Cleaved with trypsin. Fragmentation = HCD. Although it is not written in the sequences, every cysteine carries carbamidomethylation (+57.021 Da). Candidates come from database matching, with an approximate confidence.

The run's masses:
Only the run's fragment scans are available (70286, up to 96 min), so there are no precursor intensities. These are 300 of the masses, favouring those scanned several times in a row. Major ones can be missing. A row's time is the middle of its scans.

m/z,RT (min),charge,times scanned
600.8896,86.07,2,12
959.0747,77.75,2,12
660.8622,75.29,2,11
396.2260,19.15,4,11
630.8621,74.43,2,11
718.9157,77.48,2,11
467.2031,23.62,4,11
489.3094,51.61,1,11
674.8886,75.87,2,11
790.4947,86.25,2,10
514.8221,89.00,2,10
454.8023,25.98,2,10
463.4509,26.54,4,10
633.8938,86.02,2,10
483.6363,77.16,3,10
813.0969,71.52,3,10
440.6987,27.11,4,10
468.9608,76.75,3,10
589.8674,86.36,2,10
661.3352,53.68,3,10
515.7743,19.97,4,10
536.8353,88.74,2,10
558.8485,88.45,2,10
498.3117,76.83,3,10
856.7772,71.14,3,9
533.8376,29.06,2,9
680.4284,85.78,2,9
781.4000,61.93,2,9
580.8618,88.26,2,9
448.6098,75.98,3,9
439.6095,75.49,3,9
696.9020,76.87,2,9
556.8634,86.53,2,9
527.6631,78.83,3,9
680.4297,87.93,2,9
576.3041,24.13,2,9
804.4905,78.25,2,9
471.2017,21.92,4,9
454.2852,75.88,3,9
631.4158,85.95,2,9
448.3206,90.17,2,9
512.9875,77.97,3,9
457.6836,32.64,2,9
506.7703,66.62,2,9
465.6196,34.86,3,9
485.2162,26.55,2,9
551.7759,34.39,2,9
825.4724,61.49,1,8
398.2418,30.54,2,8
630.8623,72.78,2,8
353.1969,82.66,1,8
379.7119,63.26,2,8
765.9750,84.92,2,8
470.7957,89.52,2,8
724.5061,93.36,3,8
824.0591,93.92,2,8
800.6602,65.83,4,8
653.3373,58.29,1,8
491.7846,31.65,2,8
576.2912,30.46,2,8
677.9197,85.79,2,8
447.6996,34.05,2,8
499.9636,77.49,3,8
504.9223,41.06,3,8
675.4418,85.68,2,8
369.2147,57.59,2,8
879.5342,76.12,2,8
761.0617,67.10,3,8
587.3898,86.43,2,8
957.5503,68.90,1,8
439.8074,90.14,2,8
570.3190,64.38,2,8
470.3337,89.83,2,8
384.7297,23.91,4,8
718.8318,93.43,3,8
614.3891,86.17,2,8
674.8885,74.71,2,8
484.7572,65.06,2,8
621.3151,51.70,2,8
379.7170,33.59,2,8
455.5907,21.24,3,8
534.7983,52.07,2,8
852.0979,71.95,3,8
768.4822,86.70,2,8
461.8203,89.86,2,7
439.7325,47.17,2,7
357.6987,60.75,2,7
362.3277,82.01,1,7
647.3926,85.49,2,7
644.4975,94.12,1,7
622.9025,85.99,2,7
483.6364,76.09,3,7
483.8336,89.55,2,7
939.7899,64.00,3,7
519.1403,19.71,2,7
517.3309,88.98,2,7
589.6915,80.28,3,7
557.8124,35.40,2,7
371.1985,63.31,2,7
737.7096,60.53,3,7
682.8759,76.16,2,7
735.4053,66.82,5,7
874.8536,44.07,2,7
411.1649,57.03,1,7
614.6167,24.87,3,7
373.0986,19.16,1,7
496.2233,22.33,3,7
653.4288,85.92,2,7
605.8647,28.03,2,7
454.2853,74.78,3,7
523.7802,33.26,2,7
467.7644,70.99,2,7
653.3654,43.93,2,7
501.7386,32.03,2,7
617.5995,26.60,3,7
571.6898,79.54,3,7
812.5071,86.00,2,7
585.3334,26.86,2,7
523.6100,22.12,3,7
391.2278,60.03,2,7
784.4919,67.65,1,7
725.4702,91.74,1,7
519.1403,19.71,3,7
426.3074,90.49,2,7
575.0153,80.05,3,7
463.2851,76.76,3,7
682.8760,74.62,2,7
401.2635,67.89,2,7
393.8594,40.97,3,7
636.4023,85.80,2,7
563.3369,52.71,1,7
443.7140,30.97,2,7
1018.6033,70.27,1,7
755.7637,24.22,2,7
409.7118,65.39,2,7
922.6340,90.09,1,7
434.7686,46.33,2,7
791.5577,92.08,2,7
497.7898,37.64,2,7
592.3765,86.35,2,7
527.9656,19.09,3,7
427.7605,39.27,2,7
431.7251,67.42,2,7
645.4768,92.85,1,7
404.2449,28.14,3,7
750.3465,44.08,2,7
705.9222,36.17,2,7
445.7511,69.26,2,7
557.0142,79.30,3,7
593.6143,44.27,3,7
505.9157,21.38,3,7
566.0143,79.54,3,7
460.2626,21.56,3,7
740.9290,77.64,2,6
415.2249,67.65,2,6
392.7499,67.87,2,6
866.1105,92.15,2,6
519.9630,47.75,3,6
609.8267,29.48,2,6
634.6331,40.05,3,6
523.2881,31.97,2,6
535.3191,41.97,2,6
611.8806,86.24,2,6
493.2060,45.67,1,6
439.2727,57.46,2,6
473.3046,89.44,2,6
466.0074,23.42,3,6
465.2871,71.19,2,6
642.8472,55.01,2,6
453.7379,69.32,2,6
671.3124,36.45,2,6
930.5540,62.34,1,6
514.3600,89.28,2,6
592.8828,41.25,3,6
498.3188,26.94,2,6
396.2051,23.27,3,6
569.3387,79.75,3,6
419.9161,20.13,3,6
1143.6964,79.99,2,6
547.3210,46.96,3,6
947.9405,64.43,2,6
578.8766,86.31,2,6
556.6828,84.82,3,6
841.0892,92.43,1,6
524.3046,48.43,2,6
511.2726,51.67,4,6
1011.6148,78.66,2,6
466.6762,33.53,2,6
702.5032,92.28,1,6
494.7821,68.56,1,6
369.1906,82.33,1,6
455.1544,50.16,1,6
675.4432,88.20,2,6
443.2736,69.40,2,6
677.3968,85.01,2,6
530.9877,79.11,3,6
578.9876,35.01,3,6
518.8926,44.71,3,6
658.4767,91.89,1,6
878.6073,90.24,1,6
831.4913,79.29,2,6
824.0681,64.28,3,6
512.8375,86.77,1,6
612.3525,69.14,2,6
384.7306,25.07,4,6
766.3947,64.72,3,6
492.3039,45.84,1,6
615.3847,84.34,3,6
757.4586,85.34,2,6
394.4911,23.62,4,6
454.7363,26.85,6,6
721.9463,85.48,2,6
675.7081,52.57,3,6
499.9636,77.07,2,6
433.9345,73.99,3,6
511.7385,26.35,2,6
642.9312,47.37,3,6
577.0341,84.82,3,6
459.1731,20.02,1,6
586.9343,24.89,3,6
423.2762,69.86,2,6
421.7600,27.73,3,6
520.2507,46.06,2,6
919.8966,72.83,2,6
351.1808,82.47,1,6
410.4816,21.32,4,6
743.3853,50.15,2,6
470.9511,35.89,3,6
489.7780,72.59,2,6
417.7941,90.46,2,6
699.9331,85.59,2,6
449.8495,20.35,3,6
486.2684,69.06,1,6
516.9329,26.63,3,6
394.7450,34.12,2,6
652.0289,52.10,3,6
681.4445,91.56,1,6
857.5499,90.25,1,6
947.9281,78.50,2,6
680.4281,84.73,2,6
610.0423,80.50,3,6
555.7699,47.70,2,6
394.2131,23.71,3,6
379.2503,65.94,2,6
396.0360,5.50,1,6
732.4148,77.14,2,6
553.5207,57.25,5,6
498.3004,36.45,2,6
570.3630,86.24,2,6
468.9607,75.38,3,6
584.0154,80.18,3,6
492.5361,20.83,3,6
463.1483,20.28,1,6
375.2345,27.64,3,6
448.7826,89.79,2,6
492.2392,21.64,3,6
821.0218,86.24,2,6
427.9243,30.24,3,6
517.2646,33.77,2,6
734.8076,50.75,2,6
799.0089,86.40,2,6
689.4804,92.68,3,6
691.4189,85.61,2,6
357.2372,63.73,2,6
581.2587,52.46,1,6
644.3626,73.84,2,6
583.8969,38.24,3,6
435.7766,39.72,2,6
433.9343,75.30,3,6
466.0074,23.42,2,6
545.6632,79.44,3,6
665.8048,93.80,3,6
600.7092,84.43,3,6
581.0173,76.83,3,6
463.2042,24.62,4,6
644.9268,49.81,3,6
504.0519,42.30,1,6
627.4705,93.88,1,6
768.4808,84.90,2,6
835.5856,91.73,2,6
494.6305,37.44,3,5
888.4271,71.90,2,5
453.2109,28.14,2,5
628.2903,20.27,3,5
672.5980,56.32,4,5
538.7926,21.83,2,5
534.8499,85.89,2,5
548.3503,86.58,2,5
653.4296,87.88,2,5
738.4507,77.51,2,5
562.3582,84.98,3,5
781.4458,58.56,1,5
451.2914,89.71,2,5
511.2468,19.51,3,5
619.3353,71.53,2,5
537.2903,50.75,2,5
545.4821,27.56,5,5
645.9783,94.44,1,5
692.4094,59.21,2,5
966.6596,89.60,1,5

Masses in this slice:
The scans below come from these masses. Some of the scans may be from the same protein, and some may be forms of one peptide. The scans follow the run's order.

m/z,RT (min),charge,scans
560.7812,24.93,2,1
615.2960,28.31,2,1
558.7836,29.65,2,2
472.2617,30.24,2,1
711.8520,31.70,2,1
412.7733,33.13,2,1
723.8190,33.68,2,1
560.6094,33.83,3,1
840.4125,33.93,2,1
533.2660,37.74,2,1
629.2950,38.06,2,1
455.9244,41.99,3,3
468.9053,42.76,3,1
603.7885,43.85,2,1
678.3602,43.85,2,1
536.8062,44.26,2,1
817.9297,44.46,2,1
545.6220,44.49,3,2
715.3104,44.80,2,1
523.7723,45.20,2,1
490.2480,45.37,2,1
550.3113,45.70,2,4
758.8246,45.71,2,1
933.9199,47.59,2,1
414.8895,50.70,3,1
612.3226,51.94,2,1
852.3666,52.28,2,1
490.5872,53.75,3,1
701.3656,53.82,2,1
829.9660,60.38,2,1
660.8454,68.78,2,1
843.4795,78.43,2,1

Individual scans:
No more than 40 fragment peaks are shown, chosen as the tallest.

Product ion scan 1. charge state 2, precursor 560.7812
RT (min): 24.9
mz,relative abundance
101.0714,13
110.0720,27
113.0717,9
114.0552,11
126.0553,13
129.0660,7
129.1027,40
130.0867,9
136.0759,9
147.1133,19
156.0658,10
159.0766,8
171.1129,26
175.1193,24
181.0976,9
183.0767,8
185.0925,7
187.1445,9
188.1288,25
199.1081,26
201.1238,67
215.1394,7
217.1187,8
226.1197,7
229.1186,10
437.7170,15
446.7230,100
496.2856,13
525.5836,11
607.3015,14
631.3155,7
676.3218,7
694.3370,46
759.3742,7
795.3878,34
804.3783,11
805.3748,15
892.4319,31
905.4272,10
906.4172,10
First choice: DLPTSGSASASK - very likely, 90%
Fragment annotation:
  129.10 y1-H2O
  130.09 y1-NH3
  147.11 y1
  159.08 internal-SA
  171.11 internal-PT-CO
  181.10 internal-PT-H2O
  199.11 internal-PT
  201.12 a2
  217.12 y2-NH3
  229.12 b2
  437.72 y10-H2O²⁺
  446.72 y10²⁺
  607.30 y7
  676.32 y8-H2O
  694.34 y8
  795.39 y9
  892.43 y10

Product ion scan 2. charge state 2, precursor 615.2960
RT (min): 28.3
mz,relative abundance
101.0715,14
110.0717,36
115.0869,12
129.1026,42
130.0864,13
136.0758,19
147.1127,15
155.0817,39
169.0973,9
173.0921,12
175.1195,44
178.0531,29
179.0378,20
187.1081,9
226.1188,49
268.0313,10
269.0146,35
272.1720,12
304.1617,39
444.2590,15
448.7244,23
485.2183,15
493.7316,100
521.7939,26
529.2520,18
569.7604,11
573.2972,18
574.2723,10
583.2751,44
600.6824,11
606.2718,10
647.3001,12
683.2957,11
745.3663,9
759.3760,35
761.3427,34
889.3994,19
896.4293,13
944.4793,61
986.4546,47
First choice: ATAPQNLDDER - near certain, 99%
Fragment annotation:
  101.07 Imm-Q
  155.08 b2-H2O
  169.10 internal-AP
  173.09 b2
  175.12 y1
  226.12 b3-H2O
  304.16 y2
  485.22 y8-NH3²⁺
  493.73 y8²⁺
  529.25 y9²⁺
  647.30 y5
  683.30 internal-PQNLDD
  761.34 y6
  889.40 y7
  986.45 y8

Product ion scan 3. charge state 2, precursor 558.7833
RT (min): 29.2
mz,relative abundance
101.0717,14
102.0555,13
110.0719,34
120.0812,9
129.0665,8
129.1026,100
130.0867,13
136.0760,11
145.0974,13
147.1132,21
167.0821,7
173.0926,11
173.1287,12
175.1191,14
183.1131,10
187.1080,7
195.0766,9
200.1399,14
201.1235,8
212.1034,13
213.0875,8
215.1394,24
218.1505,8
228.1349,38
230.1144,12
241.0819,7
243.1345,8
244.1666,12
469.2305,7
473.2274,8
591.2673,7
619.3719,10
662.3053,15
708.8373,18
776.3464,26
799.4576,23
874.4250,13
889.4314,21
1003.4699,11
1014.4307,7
First choice: ININAQCQR - near certain, 99%
Fragment annotation:
  101.07 Imm-Q
  175.12 y1
  200.14 a2
  228.13 b2
  591.27 y4
  662.31 y5
  776.35 y6
  889.43 y7
  1003.47 y8

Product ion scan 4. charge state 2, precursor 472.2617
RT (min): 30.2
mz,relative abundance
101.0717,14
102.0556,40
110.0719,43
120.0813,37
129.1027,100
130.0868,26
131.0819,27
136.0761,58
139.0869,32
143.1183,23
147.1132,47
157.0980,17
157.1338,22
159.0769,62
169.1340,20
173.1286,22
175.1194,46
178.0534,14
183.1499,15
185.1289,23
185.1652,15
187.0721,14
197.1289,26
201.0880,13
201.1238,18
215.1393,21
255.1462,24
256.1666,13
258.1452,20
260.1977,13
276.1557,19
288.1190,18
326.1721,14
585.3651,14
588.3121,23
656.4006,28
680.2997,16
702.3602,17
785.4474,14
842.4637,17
First choice: TGEALPVEK - near certain, 99%
Fragment annotation:
  102.06 Imm-E
  129.10 y1-H2O
  130.09 y1-NH3
  131.08 a2
  147.11 y1
  159.08 b2
  258.15 y2-H2O
  276.16 y2
  288.12 b3
  326.17 internal-PVE
  585.37 y5
  656.40 y6
  785.45 y7
  842.46 y8

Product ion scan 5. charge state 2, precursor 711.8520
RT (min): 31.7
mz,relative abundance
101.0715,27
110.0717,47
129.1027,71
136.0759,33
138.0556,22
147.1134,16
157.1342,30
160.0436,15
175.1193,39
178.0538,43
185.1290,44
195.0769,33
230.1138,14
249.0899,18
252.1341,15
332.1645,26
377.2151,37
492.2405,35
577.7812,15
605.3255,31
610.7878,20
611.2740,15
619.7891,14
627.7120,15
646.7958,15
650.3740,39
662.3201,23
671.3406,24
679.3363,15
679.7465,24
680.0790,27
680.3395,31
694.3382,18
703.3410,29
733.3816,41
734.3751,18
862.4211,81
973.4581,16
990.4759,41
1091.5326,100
First choice: LAM[Oxidation]TQEQLDTTR - near certain, 99%
Fragment annotation:
  101.07 Imm-Q
  157.13 a2
  175.12 y1
  185.13 b2
  230.11 internal-TQ
  249.09 internal-M[Oxidation]T
  332.16 b3
  377.22 y3
  492.24 y4
  605.33 y5
  610.79 y10-H2O²⁺
  611.27 y10-NH3²⁺
  619.79 y10²⁺
  646.80 y11-NH3²⁺
  703.34 p-NH3²⁺
  733.38 y6
  862.42 y7
  973.46 y8-NH3
  990.48 y8
  1091.53 y9

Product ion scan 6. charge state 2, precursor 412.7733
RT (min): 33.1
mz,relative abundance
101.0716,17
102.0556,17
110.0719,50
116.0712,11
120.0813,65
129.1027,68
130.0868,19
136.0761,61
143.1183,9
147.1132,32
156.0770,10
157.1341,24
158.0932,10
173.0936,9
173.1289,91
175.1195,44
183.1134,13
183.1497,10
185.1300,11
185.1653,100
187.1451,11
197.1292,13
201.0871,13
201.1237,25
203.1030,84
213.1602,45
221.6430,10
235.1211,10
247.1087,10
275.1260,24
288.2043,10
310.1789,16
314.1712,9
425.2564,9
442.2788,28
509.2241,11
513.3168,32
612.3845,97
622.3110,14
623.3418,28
First choice: VIVAPVAR - near certain, 99%
Fragment annotation:
  158.09 y1-NH3
  175.12 y1
  185.17 a2
  213.16 b2
  221.64 y4²⁺
  425.26 y4-NH3
  442.28 y4
  513.32 y5
  612.38 y6

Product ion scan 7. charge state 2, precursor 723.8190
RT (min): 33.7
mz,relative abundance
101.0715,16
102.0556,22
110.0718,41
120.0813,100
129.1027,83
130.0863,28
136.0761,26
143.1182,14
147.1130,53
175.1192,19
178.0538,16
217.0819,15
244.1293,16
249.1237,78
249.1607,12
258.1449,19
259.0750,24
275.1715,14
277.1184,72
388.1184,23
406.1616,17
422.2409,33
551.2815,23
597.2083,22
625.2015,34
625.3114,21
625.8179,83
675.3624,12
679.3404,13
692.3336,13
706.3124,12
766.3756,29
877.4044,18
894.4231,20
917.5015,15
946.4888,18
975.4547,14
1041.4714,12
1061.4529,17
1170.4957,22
First choice: FEEM[Oxidation]QSQEFQK - near certain, 99%
Fragment annotation:
  101.07 Imm-Q
  102.06 Imm-E
  120.08 Imm-F
  129.10 y1-H2O
  130.09 y1-NH3
  147.11 y1
  249.12 a2
  258.14 y2-NH3
  275.17 y2
  277.12 b2
  406.16 b3
  422.24 y3
  551.28 y4
  679.34 y5
  766.38 y6
  877.40 y7-NH3
  894.42 y7
  1041.47 y8
  1170.50 y9

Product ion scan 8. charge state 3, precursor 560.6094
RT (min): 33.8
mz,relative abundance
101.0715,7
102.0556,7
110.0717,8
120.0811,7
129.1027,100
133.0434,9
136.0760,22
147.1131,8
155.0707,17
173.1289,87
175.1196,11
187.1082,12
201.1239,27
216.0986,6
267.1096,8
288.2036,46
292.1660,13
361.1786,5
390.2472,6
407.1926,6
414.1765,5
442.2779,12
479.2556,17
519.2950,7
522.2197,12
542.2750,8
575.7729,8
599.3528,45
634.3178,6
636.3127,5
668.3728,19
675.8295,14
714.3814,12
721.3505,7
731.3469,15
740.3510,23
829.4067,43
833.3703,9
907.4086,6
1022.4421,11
First choice: SLESLKDDASDESRK - near certain, 99%
Fragment annotation:
  102.06 Imm-E
  129.10 y1-H2O
  147.11 y1
  173.13 a2
  201.12 b2
  361.18 y6²⁺
  390.25 y3
  519.30 y4
  575.77 y10²⁺
  634.32 y5
  675.83 y12²⁺
  721.35 y6
  731.35 y13-H2O²⁺
  740.35 y13²⁺
  907.41 y8
  1022.44 y9
Likely also present: YKDDPVDLR (2+), giving y1 175.12, y2 288.20, b2 292.17, b3 407.19, b4 522.22, y5 599.35, y6 714.38, y7 829.41, b7 833.37

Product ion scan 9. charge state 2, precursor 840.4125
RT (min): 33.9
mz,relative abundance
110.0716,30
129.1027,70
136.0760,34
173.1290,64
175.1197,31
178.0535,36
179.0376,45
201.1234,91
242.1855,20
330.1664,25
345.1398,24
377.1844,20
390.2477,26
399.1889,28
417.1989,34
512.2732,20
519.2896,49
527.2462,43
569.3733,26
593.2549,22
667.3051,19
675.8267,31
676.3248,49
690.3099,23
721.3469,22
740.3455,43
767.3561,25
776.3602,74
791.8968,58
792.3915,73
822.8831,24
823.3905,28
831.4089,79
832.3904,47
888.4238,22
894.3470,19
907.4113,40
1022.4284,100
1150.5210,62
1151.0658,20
Same neutral mass as scan 8, at another charge and at about the same time. Shared peaks include that scan's b2, y3, y4, y6, y8, y9, y12²⁺ and y13²⁺.
First choice: SLESLKDDASDESRK - near certain, 99%
Fragment annotation:
  129.10 y1-H2O
  173.13 a2
  201.12 b2
  242.19 internal-LK
  330.17 b3
  390.25 y3
  399.19 b4-H2O
  417.20 b4
  512.27 b5-H2O
  519.29 y4
  667.31 y12-NH3²⁺
  675.83 y12²⁺
  676.32 y12²⁺ isotope
  721.35 y6
  740.35 y13²⁺
  767.36 b14²⁺
  792.39 y7
  831.41 p-H2O²⁺
  888.42 b8
  907.41 y8
  1022.43 y9
  1150.52 y10

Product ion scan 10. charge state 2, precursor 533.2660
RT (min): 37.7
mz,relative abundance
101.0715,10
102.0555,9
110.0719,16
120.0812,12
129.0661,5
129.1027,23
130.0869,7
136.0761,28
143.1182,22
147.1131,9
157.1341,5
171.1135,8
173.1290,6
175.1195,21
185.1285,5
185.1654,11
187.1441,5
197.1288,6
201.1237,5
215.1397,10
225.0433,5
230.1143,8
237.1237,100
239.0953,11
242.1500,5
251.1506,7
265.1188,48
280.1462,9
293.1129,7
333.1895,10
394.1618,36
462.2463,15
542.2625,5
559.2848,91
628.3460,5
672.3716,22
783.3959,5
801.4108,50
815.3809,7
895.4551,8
First choice: TYEIPEASR - near certain, 99%
Fragment annotation:
  102.06 Imm-E
  136.08 Imm-Y
  175.12 y1
  237.12 a2
  265.12 b2
  280.15 y5²⁺
  293.11 internal-YE
  333.19 y3
  394.16 b3
  542.26 y5-NH3
  559.28 y5
  672.37 y6
  783.40 y7-H2O
  801.41 y7

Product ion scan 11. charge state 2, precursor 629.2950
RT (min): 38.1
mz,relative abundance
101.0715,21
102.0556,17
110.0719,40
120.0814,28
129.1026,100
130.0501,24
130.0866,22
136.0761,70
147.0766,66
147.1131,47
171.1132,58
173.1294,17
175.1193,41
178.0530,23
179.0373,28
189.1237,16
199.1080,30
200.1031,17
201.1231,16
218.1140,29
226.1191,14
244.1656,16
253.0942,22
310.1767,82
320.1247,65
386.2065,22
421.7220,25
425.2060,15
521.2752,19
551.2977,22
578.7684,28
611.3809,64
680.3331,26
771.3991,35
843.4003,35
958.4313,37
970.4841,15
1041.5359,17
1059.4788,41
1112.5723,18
First choice: TPTDYEYNVR - near certain, 99%
Fragment annotation:
  102.06 Imm-E
  136.08 Imm-Y
  171.11 a2
  175.12 y1
  199.11 b2
  551.30 y4
  578.77 y9²⁺
  680.33 y5
  843.40 y6
  958.43 y7
  1059.48 y8

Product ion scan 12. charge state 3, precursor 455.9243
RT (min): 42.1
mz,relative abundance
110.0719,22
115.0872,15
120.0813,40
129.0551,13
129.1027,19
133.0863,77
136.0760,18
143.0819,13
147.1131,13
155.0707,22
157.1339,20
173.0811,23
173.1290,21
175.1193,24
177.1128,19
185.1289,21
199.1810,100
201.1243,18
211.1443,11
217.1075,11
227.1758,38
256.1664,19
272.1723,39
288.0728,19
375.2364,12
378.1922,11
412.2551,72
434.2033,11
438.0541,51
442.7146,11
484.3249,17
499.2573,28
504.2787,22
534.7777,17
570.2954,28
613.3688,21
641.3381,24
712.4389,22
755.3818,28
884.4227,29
First choice: LLAALENHEVTR - near certain, 99%
Fragment annotation:
  110.07 Imm-H
  175.12 y1
  199.18 a2
  227.18 b2
  256.17 internal-LAA
  375.24 y3
  378.19 y6²⁺
  434.20 y7-NH3²⁺
  442.71 y7²⁺
  499.26 y8²⁺
  504.28 y4
  534.78 y9²⁺
  570.30 y10²⁺
  641.34 y5
  755.38 y6
  884.42 y7

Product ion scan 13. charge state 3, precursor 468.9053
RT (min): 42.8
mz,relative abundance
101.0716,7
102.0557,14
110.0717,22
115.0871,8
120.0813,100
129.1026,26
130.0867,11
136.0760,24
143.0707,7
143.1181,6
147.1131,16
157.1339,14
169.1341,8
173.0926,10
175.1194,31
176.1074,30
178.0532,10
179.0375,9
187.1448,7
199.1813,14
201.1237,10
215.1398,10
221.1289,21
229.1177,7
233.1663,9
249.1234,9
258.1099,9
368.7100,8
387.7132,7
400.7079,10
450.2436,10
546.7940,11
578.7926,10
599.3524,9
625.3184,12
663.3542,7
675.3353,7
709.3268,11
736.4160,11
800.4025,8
First choice: FTAADVHM[Oxidation]EVLR - very likely, 90%
Fragment annotation:
  102.06 Imm-E
  110.07 Imm-H
  120.08 Imm-F
  173.09 internal-TA
  175.12 y1
  201.12 internal-EV-CO
  221.13 a2
  229.12 internal-EV
  249.12 b2
  258.11 internal-AAD
  368.71 y6-CH4SO²⁺
  400.71 y6²⁺
  450.24 y7²⁺
  546.79 y10-CH4SO²⁺
  578.79 y10²⁺
  599.35 y5-CH4SO
  663.35 y5
  800.40 y6

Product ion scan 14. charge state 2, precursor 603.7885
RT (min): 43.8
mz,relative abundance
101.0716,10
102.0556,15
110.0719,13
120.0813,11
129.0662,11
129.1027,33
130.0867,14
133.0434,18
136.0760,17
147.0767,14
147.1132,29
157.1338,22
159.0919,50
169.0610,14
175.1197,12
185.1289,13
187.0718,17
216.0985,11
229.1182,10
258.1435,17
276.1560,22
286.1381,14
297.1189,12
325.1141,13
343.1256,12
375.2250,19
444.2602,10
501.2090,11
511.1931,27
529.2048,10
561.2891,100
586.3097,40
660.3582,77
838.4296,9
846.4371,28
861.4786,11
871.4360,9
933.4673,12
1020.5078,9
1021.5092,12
First choice: EGSSWVGEVEK - near certain, 99%
Fragment annotation:
  102.06 a1
  129.10 y1-H2O
  130.09 y1-NH3
  147.11 y1
  159.09 Imm-W
  169.06 b2-H2O
  187.07 b2
  229.12 internal-EV
  258.14 y2-H2O
  276.16 y2
  286.14 internal-VGE
  343.13 b4-H2O
  375.23 y3
  529.20 b5-H2O
  561.29 y5
  660.36 y6
  846.44 y7
  933.47 y8
  1020.51 y9

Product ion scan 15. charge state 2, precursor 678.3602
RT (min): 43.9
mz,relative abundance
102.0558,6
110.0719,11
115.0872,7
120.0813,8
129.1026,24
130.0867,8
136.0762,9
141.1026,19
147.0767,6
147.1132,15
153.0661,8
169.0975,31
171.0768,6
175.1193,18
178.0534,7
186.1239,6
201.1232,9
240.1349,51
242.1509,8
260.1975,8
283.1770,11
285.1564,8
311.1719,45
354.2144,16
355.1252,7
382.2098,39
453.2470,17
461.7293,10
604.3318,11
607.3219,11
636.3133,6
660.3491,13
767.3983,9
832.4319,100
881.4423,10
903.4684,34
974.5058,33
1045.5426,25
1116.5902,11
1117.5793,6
First choice: AAPAAAAPVFAAGDR - near certain, 99%
Fragment annotation:
  115.09 a2
  120.08 Imm-F
  141.10 internal-AP-CO
  169.10 internal-AP
  175.12 y1
  240.13 b3
  283.18 a4
  285.16 internal-AAAA
  311.17 b4
  354.21 a5
  382.21 b5
  453.25 b6
  607.32 y13²⁺
  636.31 y6
  832.43 y8
  903.47 y9
  974.51 y10
  1045.54 y11
  1116.59 y12

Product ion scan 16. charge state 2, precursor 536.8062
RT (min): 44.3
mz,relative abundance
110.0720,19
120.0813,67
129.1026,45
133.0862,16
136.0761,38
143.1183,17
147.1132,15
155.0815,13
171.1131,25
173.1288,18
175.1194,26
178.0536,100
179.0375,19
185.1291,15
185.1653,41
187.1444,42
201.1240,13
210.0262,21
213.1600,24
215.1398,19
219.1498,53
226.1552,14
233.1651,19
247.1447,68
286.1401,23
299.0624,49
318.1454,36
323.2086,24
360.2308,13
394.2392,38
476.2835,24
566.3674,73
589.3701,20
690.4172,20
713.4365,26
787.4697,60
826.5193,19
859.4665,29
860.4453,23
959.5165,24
First choice: IGDPTLTISR - near certain, 99%
Fragment annotation:
  143.12 a2
  171.11 b2
  175.12 y1
  286.14 b3
  394.24 y7²⁺
  476.28 y4
  589.37 y5
  690.42 y6
  787.47 y7
  959.52 y9

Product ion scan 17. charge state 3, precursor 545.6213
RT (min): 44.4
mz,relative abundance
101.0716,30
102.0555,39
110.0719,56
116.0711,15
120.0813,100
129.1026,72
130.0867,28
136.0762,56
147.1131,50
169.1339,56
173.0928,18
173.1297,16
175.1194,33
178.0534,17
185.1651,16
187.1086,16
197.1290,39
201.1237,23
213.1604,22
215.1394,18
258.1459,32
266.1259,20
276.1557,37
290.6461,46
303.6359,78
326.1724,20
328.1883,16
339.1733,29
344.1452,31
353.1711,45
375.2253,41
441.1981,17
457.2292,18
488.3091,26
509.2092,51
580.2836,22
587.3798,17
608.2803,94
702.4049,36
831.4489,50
First choice: AGHQDVPVEDVIVEK - near certain, 99%
Fragment annotation:
  101.07 a2
  102.06 Imm-E
  110.07 Imm-H
  129.10 y1-H2O
  130.09 y1-NH3
  147.11 y1
  169.13 internal-VP-CO
  185.17 internal-VI-CO
  197.13 internal-VP
  213.16 internal-VI
  258.15 y2-H2O
  266.13 b3
  276.16 y2
  326.17 internal-PVE
  328.19 internal-DVI
  344.15 internal-VED
  353.17 b7²⁺
  375.23 y3
  441.20 internal-PVED
  457.23 internal-EDVI
  488.31 y4
  509.21 b5
  580.28 a6
  587.38 y5
  608.28 b6
  702.40 y6
  831.45 y7

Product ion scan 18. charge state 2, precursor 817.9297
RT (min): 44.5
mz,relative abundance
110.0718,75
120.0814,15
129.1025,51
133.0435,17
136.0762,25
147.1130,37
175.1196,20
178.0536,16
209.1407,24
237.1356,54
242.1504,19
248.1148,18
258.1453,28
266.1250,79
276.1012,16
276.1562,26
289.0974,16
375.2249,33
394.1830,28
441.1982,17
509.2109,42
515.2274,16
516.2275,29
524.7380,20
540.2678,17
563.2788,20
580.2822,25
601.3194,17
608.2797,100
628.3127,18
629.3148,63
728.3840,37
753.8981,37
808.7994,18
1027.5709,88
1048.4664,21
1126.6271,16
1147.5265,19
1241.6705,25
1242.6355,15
Same neutral mass as scan 17, at another charge and at about the same time. The peaks in common include that scan's b3, b5, b6, y1, y2 and y3.
First choice: AGHQDVPVEDVIVEK - near certain, 99%
Fragment annotation:
  110.07 Imm-H
  129.10 y1-H2O
  147.11 y1
  248.11 b3-H2O
  258.15 y2-H2O
  266.13 b3
  276.16 y2
  375.22 y3
  394.18 b4
  441.20 internal-PVED
  509.21 b5
  516.23 b10-NH3²⁺
  524.74 b10²⁺
  540.27 internal-PVEDV
  580.28 a6
  608.28 b6
  753.90 y13²⁺
  1027.57 y9
  1048.47 b10
  1126.63 y10
  1147.53 b11
  1241.67 y11

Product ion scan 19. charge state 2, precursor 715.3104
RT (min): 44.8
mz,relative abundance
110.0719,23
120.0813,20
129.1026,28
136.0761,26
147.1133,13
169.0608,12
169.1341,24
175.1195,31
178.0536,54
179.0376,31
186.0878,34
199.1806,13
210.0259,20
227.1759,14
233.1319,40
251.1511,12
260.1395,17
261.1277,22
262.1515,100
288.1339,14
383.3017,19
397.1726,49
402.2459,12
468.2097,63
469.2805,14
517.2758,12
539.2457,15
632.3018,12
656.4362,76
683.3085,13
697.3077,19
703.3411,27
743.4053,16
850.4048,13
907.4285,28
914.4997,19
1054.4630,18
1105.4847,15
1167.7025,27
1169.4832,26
First choice: M[Oxidation]LDM[Oxidation]GFADDVQR - near certain, 99%
Fragment annotation:
  120.08 Imm-F
  175.12 y1
  233.13 a2
  261.13 b2
  402.25 y3
  517.28 y4
  632.30 y5
  683.31 p-CH4SO²⁺
  703.34 y6
  850.40 y7
  907.43 y8
  1054.46 y9
  1169.48 y10

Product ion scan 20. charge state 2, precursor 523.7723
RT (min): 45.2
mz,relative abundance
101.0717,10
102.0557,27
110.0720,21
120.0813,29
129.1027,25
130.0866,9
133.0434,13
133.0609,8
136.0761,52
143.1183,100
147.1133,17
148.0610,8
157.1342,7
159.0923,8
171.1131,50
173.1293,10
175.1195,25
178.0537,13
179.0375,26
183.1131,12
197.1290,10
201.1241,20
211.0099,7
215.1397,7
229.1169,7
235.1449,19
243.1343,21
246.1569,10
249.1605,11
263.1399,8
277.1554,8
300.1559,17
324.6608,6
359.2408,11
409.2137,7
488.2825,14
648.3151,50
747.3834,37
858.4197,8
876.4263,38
First choice: GIEVCELAR - near certain, 99%
Fragment annotation:
  102.06 Imm-E
  133.04 Imm-C(cam)
  143.12 a2
  171.11 b2
  175.12 y1
  201.12 internal-EV-CO
  215.14 internal-IE-CO
  229.12 internal-EV
  243.13 internal-IE
  246.16 y2
  300.16 b3
  324.66 y5²⁺
  359.24 y3
  488.28 y4
  648.32 y5
  747.38 y6
  858.42 y7-H2O
  876.43 y7

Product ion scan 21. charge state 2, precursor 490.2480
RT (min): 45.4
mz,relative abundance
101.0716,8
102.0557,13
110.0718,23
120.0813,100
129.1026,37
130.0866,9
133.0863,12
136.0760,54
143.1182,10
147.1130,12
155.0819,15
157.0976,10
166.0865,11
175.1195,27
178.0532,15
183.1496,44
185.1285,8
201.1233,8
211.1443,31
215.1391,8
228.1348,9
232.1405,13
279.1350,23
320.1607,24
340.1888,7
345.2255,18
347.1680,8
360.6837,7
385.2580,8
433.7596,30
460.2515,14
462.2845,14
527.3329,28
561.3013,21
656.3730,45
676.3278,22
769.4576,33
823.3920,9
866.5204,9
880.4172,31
First choice: VGFDTDIGR - near certain, 99%
Fragment annotation:
  120.08 Imm-F
  129.10 a2
  157.10 b2
  175.12 y1
  232.14 y2
  345.23 y3
  460.25 y4
  561.30 y5
  676.33 y6
  823.39 y7
  880.42 y8

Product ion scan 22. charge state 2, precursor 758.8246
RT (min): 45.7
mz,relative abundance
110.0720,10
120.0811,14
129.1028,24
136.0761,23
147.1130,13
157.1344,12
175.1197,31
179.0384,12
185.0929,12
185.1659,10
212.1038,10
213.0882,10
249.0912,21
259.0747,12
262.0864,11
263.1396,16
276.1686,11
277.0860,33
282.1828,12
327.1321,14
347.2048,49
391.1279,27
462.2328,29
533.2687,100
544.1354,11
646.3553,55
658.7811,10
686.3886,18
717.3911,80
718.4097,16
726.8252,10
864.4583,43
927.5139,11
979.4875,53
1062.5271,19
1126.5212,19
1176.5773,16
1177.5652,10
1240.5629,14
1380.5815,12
First choice: M[Oxidation]ENM[Oxidation]DFAIADATR - near certain, 99%
Fragment annotation:
  120.08 Imm-F
  175.12 y1
  213.09 b2-CH4SO
  249.09 a2
  259.07 b2-H2O
  262.09 internal-NM[Oxidation]
  276.17 y2
  277.09 b2
  327.13 b3-CH4SO
  347.20 y3
  391.13 b3
  462.23 y4
  533.27 y5
  646.36 y6
  717.39 y7
  726.83 p-CH4SO²⁺
  864.46 y8
  979.49 y9
  1062.53 y10-CH4SO
  1126.52 y10
  1240.56 y11

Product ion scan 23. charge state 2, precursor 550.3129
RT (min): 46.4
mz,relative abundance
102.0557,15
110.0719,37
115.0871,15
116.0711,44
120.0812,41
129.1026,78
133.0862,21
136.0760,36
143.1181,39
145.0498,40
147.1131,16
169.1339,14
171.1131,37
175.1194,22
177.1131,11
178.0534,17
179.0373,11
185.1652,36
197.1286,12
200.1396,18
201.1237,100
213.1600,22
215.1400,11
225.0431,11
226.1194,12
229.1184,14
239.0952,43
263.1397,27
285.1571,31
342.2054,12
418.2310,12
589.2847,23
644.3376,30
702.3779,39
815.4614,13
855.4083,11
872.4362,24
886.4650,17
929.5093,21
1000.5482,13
First choice: VANLGNLGDKV - near certain, 99%
Fragment annotation:
  143.12 a2
  171.11 b2
  285.16 b3
  418.23 y4
  702.38 y7
  815.46 y8
  929.51 y9
  1000.55 y10

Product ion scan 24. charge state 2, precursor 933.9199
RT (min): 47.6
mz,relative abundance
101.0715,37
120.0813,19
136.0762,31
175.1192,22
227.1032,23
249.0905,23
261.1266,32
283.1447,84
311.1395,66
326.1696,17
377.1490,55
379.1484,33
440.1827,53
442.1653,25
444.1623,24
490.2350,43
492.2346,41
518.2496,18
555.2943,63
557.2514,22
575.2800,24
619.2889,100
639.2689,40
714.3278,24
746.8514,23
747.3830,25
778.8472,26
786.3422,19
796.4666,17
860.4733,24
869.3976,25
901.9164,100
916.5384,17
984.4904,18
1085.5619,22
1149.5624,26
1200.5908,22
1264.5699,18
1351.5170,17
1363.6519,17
First choice: YFEYDSSDLKPEAM[Oxidation]R - near certain, 99%
Fragment annotation:
  120.08 Imm-F
  136.08 Imm-Y
  175.12 y1
  227.10 internal-PE
  283.14 a2
  311.14 b2
  440.18 b3
  575.28 y10²⁺
  619.29 y5
  714.33 y12²⁺
  746.85 y13-CH4SO²⁺
  747.38 y6
  778.85 y13²⁺
  796.47 y7-CH4SO
  860.47 y7
  901.92 p-CH4SO²⁺
  1085.56 y10-CH4SO
  1149.56 y10
  1200.59 y11-CH4SO
  1363.65 y12-CH4SO

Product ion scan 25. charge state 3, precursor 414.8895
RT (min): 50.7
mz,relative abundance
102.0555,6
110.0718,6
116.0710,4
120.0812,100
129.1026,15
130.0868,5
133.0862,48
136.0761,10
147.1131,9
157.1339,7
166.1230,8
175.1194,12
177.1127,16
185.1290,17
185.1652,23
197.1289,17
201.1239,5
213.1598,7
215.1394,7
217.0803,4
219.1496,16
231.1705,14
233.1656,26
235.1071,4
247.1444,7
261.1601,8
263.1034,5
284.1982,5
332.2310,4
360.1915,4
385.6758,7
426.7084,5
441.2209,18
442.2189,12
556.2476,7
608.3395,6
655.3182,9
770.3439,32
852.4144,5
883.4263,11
First choice: LFVIDVDHER - near certain, 99%
Fragment annotation:
  102.06 Imm-E
  110.07 Imm-H
  120.08 Imm-F
  175.12 y1
  185.17 internal-VI-CO
  213.16 internal-VI
  219.15 internal-FV-CO
  233.17 a2
  247.14 internal-FV
  261.16 b2
  332.23 a3
  385.68 y6²⁺
  441.22 y3
  442.22 y7²⁺
  556.25 y4
  655.32 y5
  770.34 y6
  883.43 y7

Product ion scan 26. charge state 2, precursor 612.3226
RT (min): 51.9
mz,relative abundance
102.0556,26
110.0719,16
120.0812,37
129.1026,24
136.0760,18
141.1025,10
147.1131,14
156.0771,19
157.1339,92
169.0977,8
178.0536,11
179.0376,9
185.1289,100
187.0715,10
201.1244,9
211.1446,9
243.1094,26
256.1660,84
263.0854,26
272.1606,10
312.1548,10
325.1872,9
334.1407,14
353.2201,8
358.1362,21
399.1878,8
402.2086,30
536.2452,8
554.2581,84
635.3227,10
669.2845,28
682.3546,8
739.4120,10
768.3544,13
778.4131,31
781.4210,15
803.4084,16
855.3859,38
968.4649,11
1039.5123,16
First choice: AIALSVDPVDSH - near certain, 99%
Fragment annotation:
  110.07 Imm-H
  156.08 y1
  157.13 a2
  185.13 b2
  201.12 internal-LS
  243.11 y2
  256.17 b3
  272.16 internal-ALS
  312.15 internal-VDP
  358.14 y3
  399.19 internal-SVDP
  536.25 y5-H2O
  554.26 y5
  669.28 y6
  768.35 y7
  855.39 y8
  968.46 y9
  1039.51 y10

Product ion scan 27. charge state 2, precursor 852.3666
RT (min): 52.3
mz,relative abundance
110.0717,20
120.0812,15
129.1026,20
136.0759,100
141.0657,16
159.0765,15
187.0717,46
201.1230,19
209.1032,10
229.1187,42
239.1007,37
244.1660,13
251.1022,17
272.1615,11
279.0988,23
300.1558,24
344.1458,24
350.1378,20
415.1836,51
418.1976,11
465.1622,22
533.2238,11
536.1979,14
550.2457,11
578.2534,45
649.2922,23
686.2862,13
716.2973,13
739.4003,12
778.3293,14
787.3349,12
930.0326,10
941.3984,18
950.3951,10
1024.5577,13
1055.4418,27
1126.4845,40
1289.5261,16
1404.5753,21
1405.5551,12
First choice: ADIDYANYEAHTTYG - near certain, 99%
Fragment annotation:
  110.07 Imm-H
  136.08 Imm-Y
  159.08 a2
  187.07 b2
  201.12 internal-DI-CO
  209.10 internal-AH
  229.12 internal-DI
  239.10 y2
  251.10 internal-DY-CO
  272.16 a3
  279.10 internal-DY
  300.16 b3
  344.15 internal-DID
  350.14 internal-DYA
  415.18 b4
  578.25 b5
  649.29 b6
  778.33 y7
  941.40 y8
  1055.44 b9
  1126.48 b10
  1289.53 y11
  1404.58 y12

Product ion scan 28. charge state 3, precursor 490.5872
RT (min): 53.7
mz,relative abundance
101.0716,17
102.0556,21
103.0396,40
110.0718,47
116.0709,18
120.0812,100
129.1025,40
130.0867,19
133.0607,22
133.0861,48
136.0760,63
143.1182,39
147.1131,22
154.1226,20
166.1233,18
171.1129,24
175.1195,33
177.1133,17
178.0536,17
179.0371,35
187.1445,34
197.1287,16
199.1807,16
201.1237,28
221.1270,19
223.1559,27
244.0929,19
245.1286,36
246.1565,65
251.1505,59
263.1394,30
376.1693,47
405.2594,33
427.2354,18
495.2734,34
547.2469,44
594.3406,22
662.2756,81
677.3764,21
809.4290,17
First choice: HLPFVTIDGEDAR - near certain, 99%
Fragment annotation:
  102.06 Imm-E
  110.07 Imm-H
  120.08 Imm-F
  175.12 y1
  201.12 internal-VT
  223.16 a2
  245.13 internal-PF
  246.16 y2
  251.15 b2
  495.27 b4
  547.25 y5
  594.34 b5
  662.28 y6
  677.38 b6-H2O

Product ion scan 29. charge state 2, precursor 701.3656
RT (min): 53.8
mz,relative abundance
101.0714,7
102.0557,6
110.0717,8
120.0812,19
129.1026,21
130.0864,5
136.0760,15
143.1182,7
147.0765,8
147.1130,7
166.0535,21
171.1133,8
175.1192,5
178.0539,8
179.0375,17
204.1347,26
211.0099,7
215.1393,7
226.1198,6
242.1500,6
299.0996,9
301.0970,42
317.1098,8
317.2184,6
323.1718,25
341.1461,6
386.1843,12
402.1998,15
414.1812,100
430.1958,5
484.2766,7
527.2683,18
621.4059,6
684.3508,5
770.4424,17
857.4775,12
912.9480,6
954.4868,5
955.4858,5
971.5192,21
First choice: N[Deamidated]GSGINSPQDLIGK isolated at M+1 - very likely, 90%
Fragment annotation:
  101.07 Imm-Q
  129.10 y1-H2O
  130.09 y1-NH3
  147.11 y1
  204.13 y2
  299.10 b4-H2O
  317.11 b4
  317.22 y3
  341.15 internal-PQD
  402.20 a5
  430.20 b5
  770.44 y7
  857.48 y8
  954.49 y9-NH3
  955.49 y9-NH3 isotope
  971.52 y9

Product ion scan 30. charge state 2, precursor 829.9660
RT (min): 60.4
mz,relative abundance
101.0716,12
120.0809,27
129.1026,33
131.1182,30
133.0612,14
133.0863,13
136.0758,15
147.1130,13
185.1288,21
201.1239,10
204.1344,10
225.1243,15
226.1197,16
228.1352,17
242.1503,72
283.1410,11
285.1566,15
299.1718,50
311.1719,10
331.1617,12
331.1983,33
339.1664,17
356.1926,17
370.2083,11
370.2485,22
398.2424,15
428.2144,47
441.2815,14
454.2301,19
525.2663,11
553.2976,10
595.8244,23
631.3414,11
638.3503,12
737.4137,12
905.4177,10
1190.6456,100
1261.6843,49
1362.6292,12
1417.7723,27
First choice: LQGVAPGQLELVSYGK - near certain, 99%
Fragment annotation:
  101.07 Imm-Q
  129.10 y1-H2O
  136.08 Imm-Y
  147.11 y1
  204.13 y2
  225.12 b2-NH3
  226.12 internal-APG
  228.14 internal-GVA
  242.15 b2
  283.14 internal-PGQ
  285.16 internal-QGV
  299.17 b3
  356.19 internal-QGVA
  370.25 a4
  398.24 b4
  428.21 internal-GQLE
  454.23 y4
  525.27 internal-PGQLE
  553.30 y5
  595.82 y11²⁺
  631.34 y12²⁺
  638.35 internal-PGQLEL
  1190.65 y11
  1261.68 y12
  1417.77 y14

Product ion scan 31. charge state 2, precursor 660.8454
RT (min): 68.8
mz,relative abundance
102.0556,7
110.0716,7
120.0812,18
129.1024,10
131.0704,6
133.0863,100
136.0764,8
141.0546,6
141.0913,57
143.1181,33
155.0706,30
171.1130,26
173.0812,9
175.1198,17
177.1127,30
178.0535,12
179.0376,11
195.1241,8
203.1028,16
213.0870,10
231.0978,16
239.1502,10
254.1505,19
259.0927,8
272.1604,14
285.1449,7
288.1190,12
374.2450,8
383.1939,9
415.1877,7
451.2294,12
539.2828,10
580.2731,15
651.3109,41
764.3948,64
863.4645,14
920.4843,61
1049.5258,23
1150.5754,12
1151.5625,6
First choice: GLTEGVLAEFER - near certain, 99%
Fragment annotation:
  102.06 Imm-E
  120.08 Imm-F
  143.12 a2
  171.11 b2
  175.12 y1
  203.10 internal-TE-CO
  213.09 internal-TE-H2O
  231.10 internal-TE
  254.15 b3-H2O
  272.16 b3
  288.12 internal-TEG
  383.19 b4-H2O
  451.23 y3
  539.28 b6-H2O
  580.27 y4
  651.31 y5
  764.39 y6
  863.46 y7
  920.48 y8
  1049.53 y9
  1150.58 y10

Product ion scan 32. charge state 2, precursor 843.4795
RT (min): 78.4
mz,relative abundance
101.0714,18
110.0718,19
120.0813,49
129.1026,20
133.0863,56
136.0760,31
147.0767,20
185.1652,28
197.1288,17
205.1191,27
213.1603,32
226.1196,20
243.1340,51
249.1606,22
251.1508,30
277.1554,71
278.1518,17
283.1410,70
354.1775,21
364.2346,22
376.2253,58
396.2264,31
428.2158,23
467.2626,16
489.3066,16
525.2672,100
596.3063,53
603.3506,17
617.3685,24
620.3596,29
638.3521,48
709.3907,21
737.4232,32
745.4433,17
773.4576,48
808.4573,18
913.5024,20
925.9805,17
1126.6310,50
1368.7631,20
First choice: YLVLQGVAPGQLELVS - near certain, 99%
Fragment annotation:
  101.07 Imm-Q
  136.08 Imm-Y
  205.12 y2
  226.12 internal-APG
  249.16 a2
  277.16 b2
  283.14 internal-PGQ
  354.18 internal-APGQ
  376.23 b3
  396.23 internal-PGQL
  428.22 internal-GQLE
  489.31 b4
  525.27 internal-PGQLE
  617.37 b5
  638.35 internal-PGQLEL
  773.46 b7
  913.50 y9
  1126.63 b11
  1368.76 b13

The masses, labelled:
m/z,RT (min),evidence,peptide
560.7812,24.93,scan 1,DLPTSGSASASK
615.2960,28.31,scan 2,ATAPQNLDDER
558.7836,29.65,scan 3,ININAQCQR
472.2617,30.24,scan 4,TGEALPVEK
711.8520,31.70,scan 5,LAM[Oxidation]TQEQLDTTR
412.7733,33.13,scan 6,VIVAPVAR
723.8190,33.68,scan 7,FEEM[Oxidation]QSQEFQK
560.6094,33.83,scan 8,SLESLKDDASDESRK
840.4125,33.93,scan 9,SLESLKDDASDESRK
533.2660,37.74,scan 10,TYEIPEASR
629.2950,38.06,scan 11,TPTDYEYNVR
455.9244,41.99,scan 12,LLAALENHEVTR
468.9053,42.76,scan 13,FTAADVHM[Oxidation]EVLR
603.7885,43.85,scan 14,EGSSWVGEVEK
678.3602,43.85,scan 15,AAPAAAAPVFAAGDR
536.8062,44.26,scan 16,IGDPTLTISR
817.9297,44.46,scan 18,AGHQDVPVEDVIVEK
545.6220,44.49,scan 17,AGHQDVPVEDVIVEK
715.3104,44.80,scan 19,M[Oxidation]LDM[Oxidation]GFADDVQR
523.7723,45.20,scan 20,GIEVCELAR
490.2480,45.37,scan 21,VGFDTDIGR
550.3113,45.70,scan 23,VANLGNLGDKV
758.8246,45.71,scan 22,M[Oxidation]ENM[Oxidation]DFAIADATR
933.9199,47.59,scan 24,YFEYDSSDLKPEAM[Oxidation]R
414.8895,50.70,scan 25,LFVIDVDHER
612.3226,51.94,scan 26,AIALSVDPVDSH
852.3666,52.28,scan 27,ADIDYANYEAHTTYG
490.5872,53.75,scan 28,HLPFVTIDGEDAR
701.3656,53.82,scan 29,N[Deamidated]GSGINSPQDLIGK isolated at M+1
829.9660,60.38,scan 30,LQGVAPGQLELVSYGK
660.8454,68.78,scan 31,GLTEGVLAEFER
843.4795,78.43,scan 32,YLVLQGVAPGQLELVS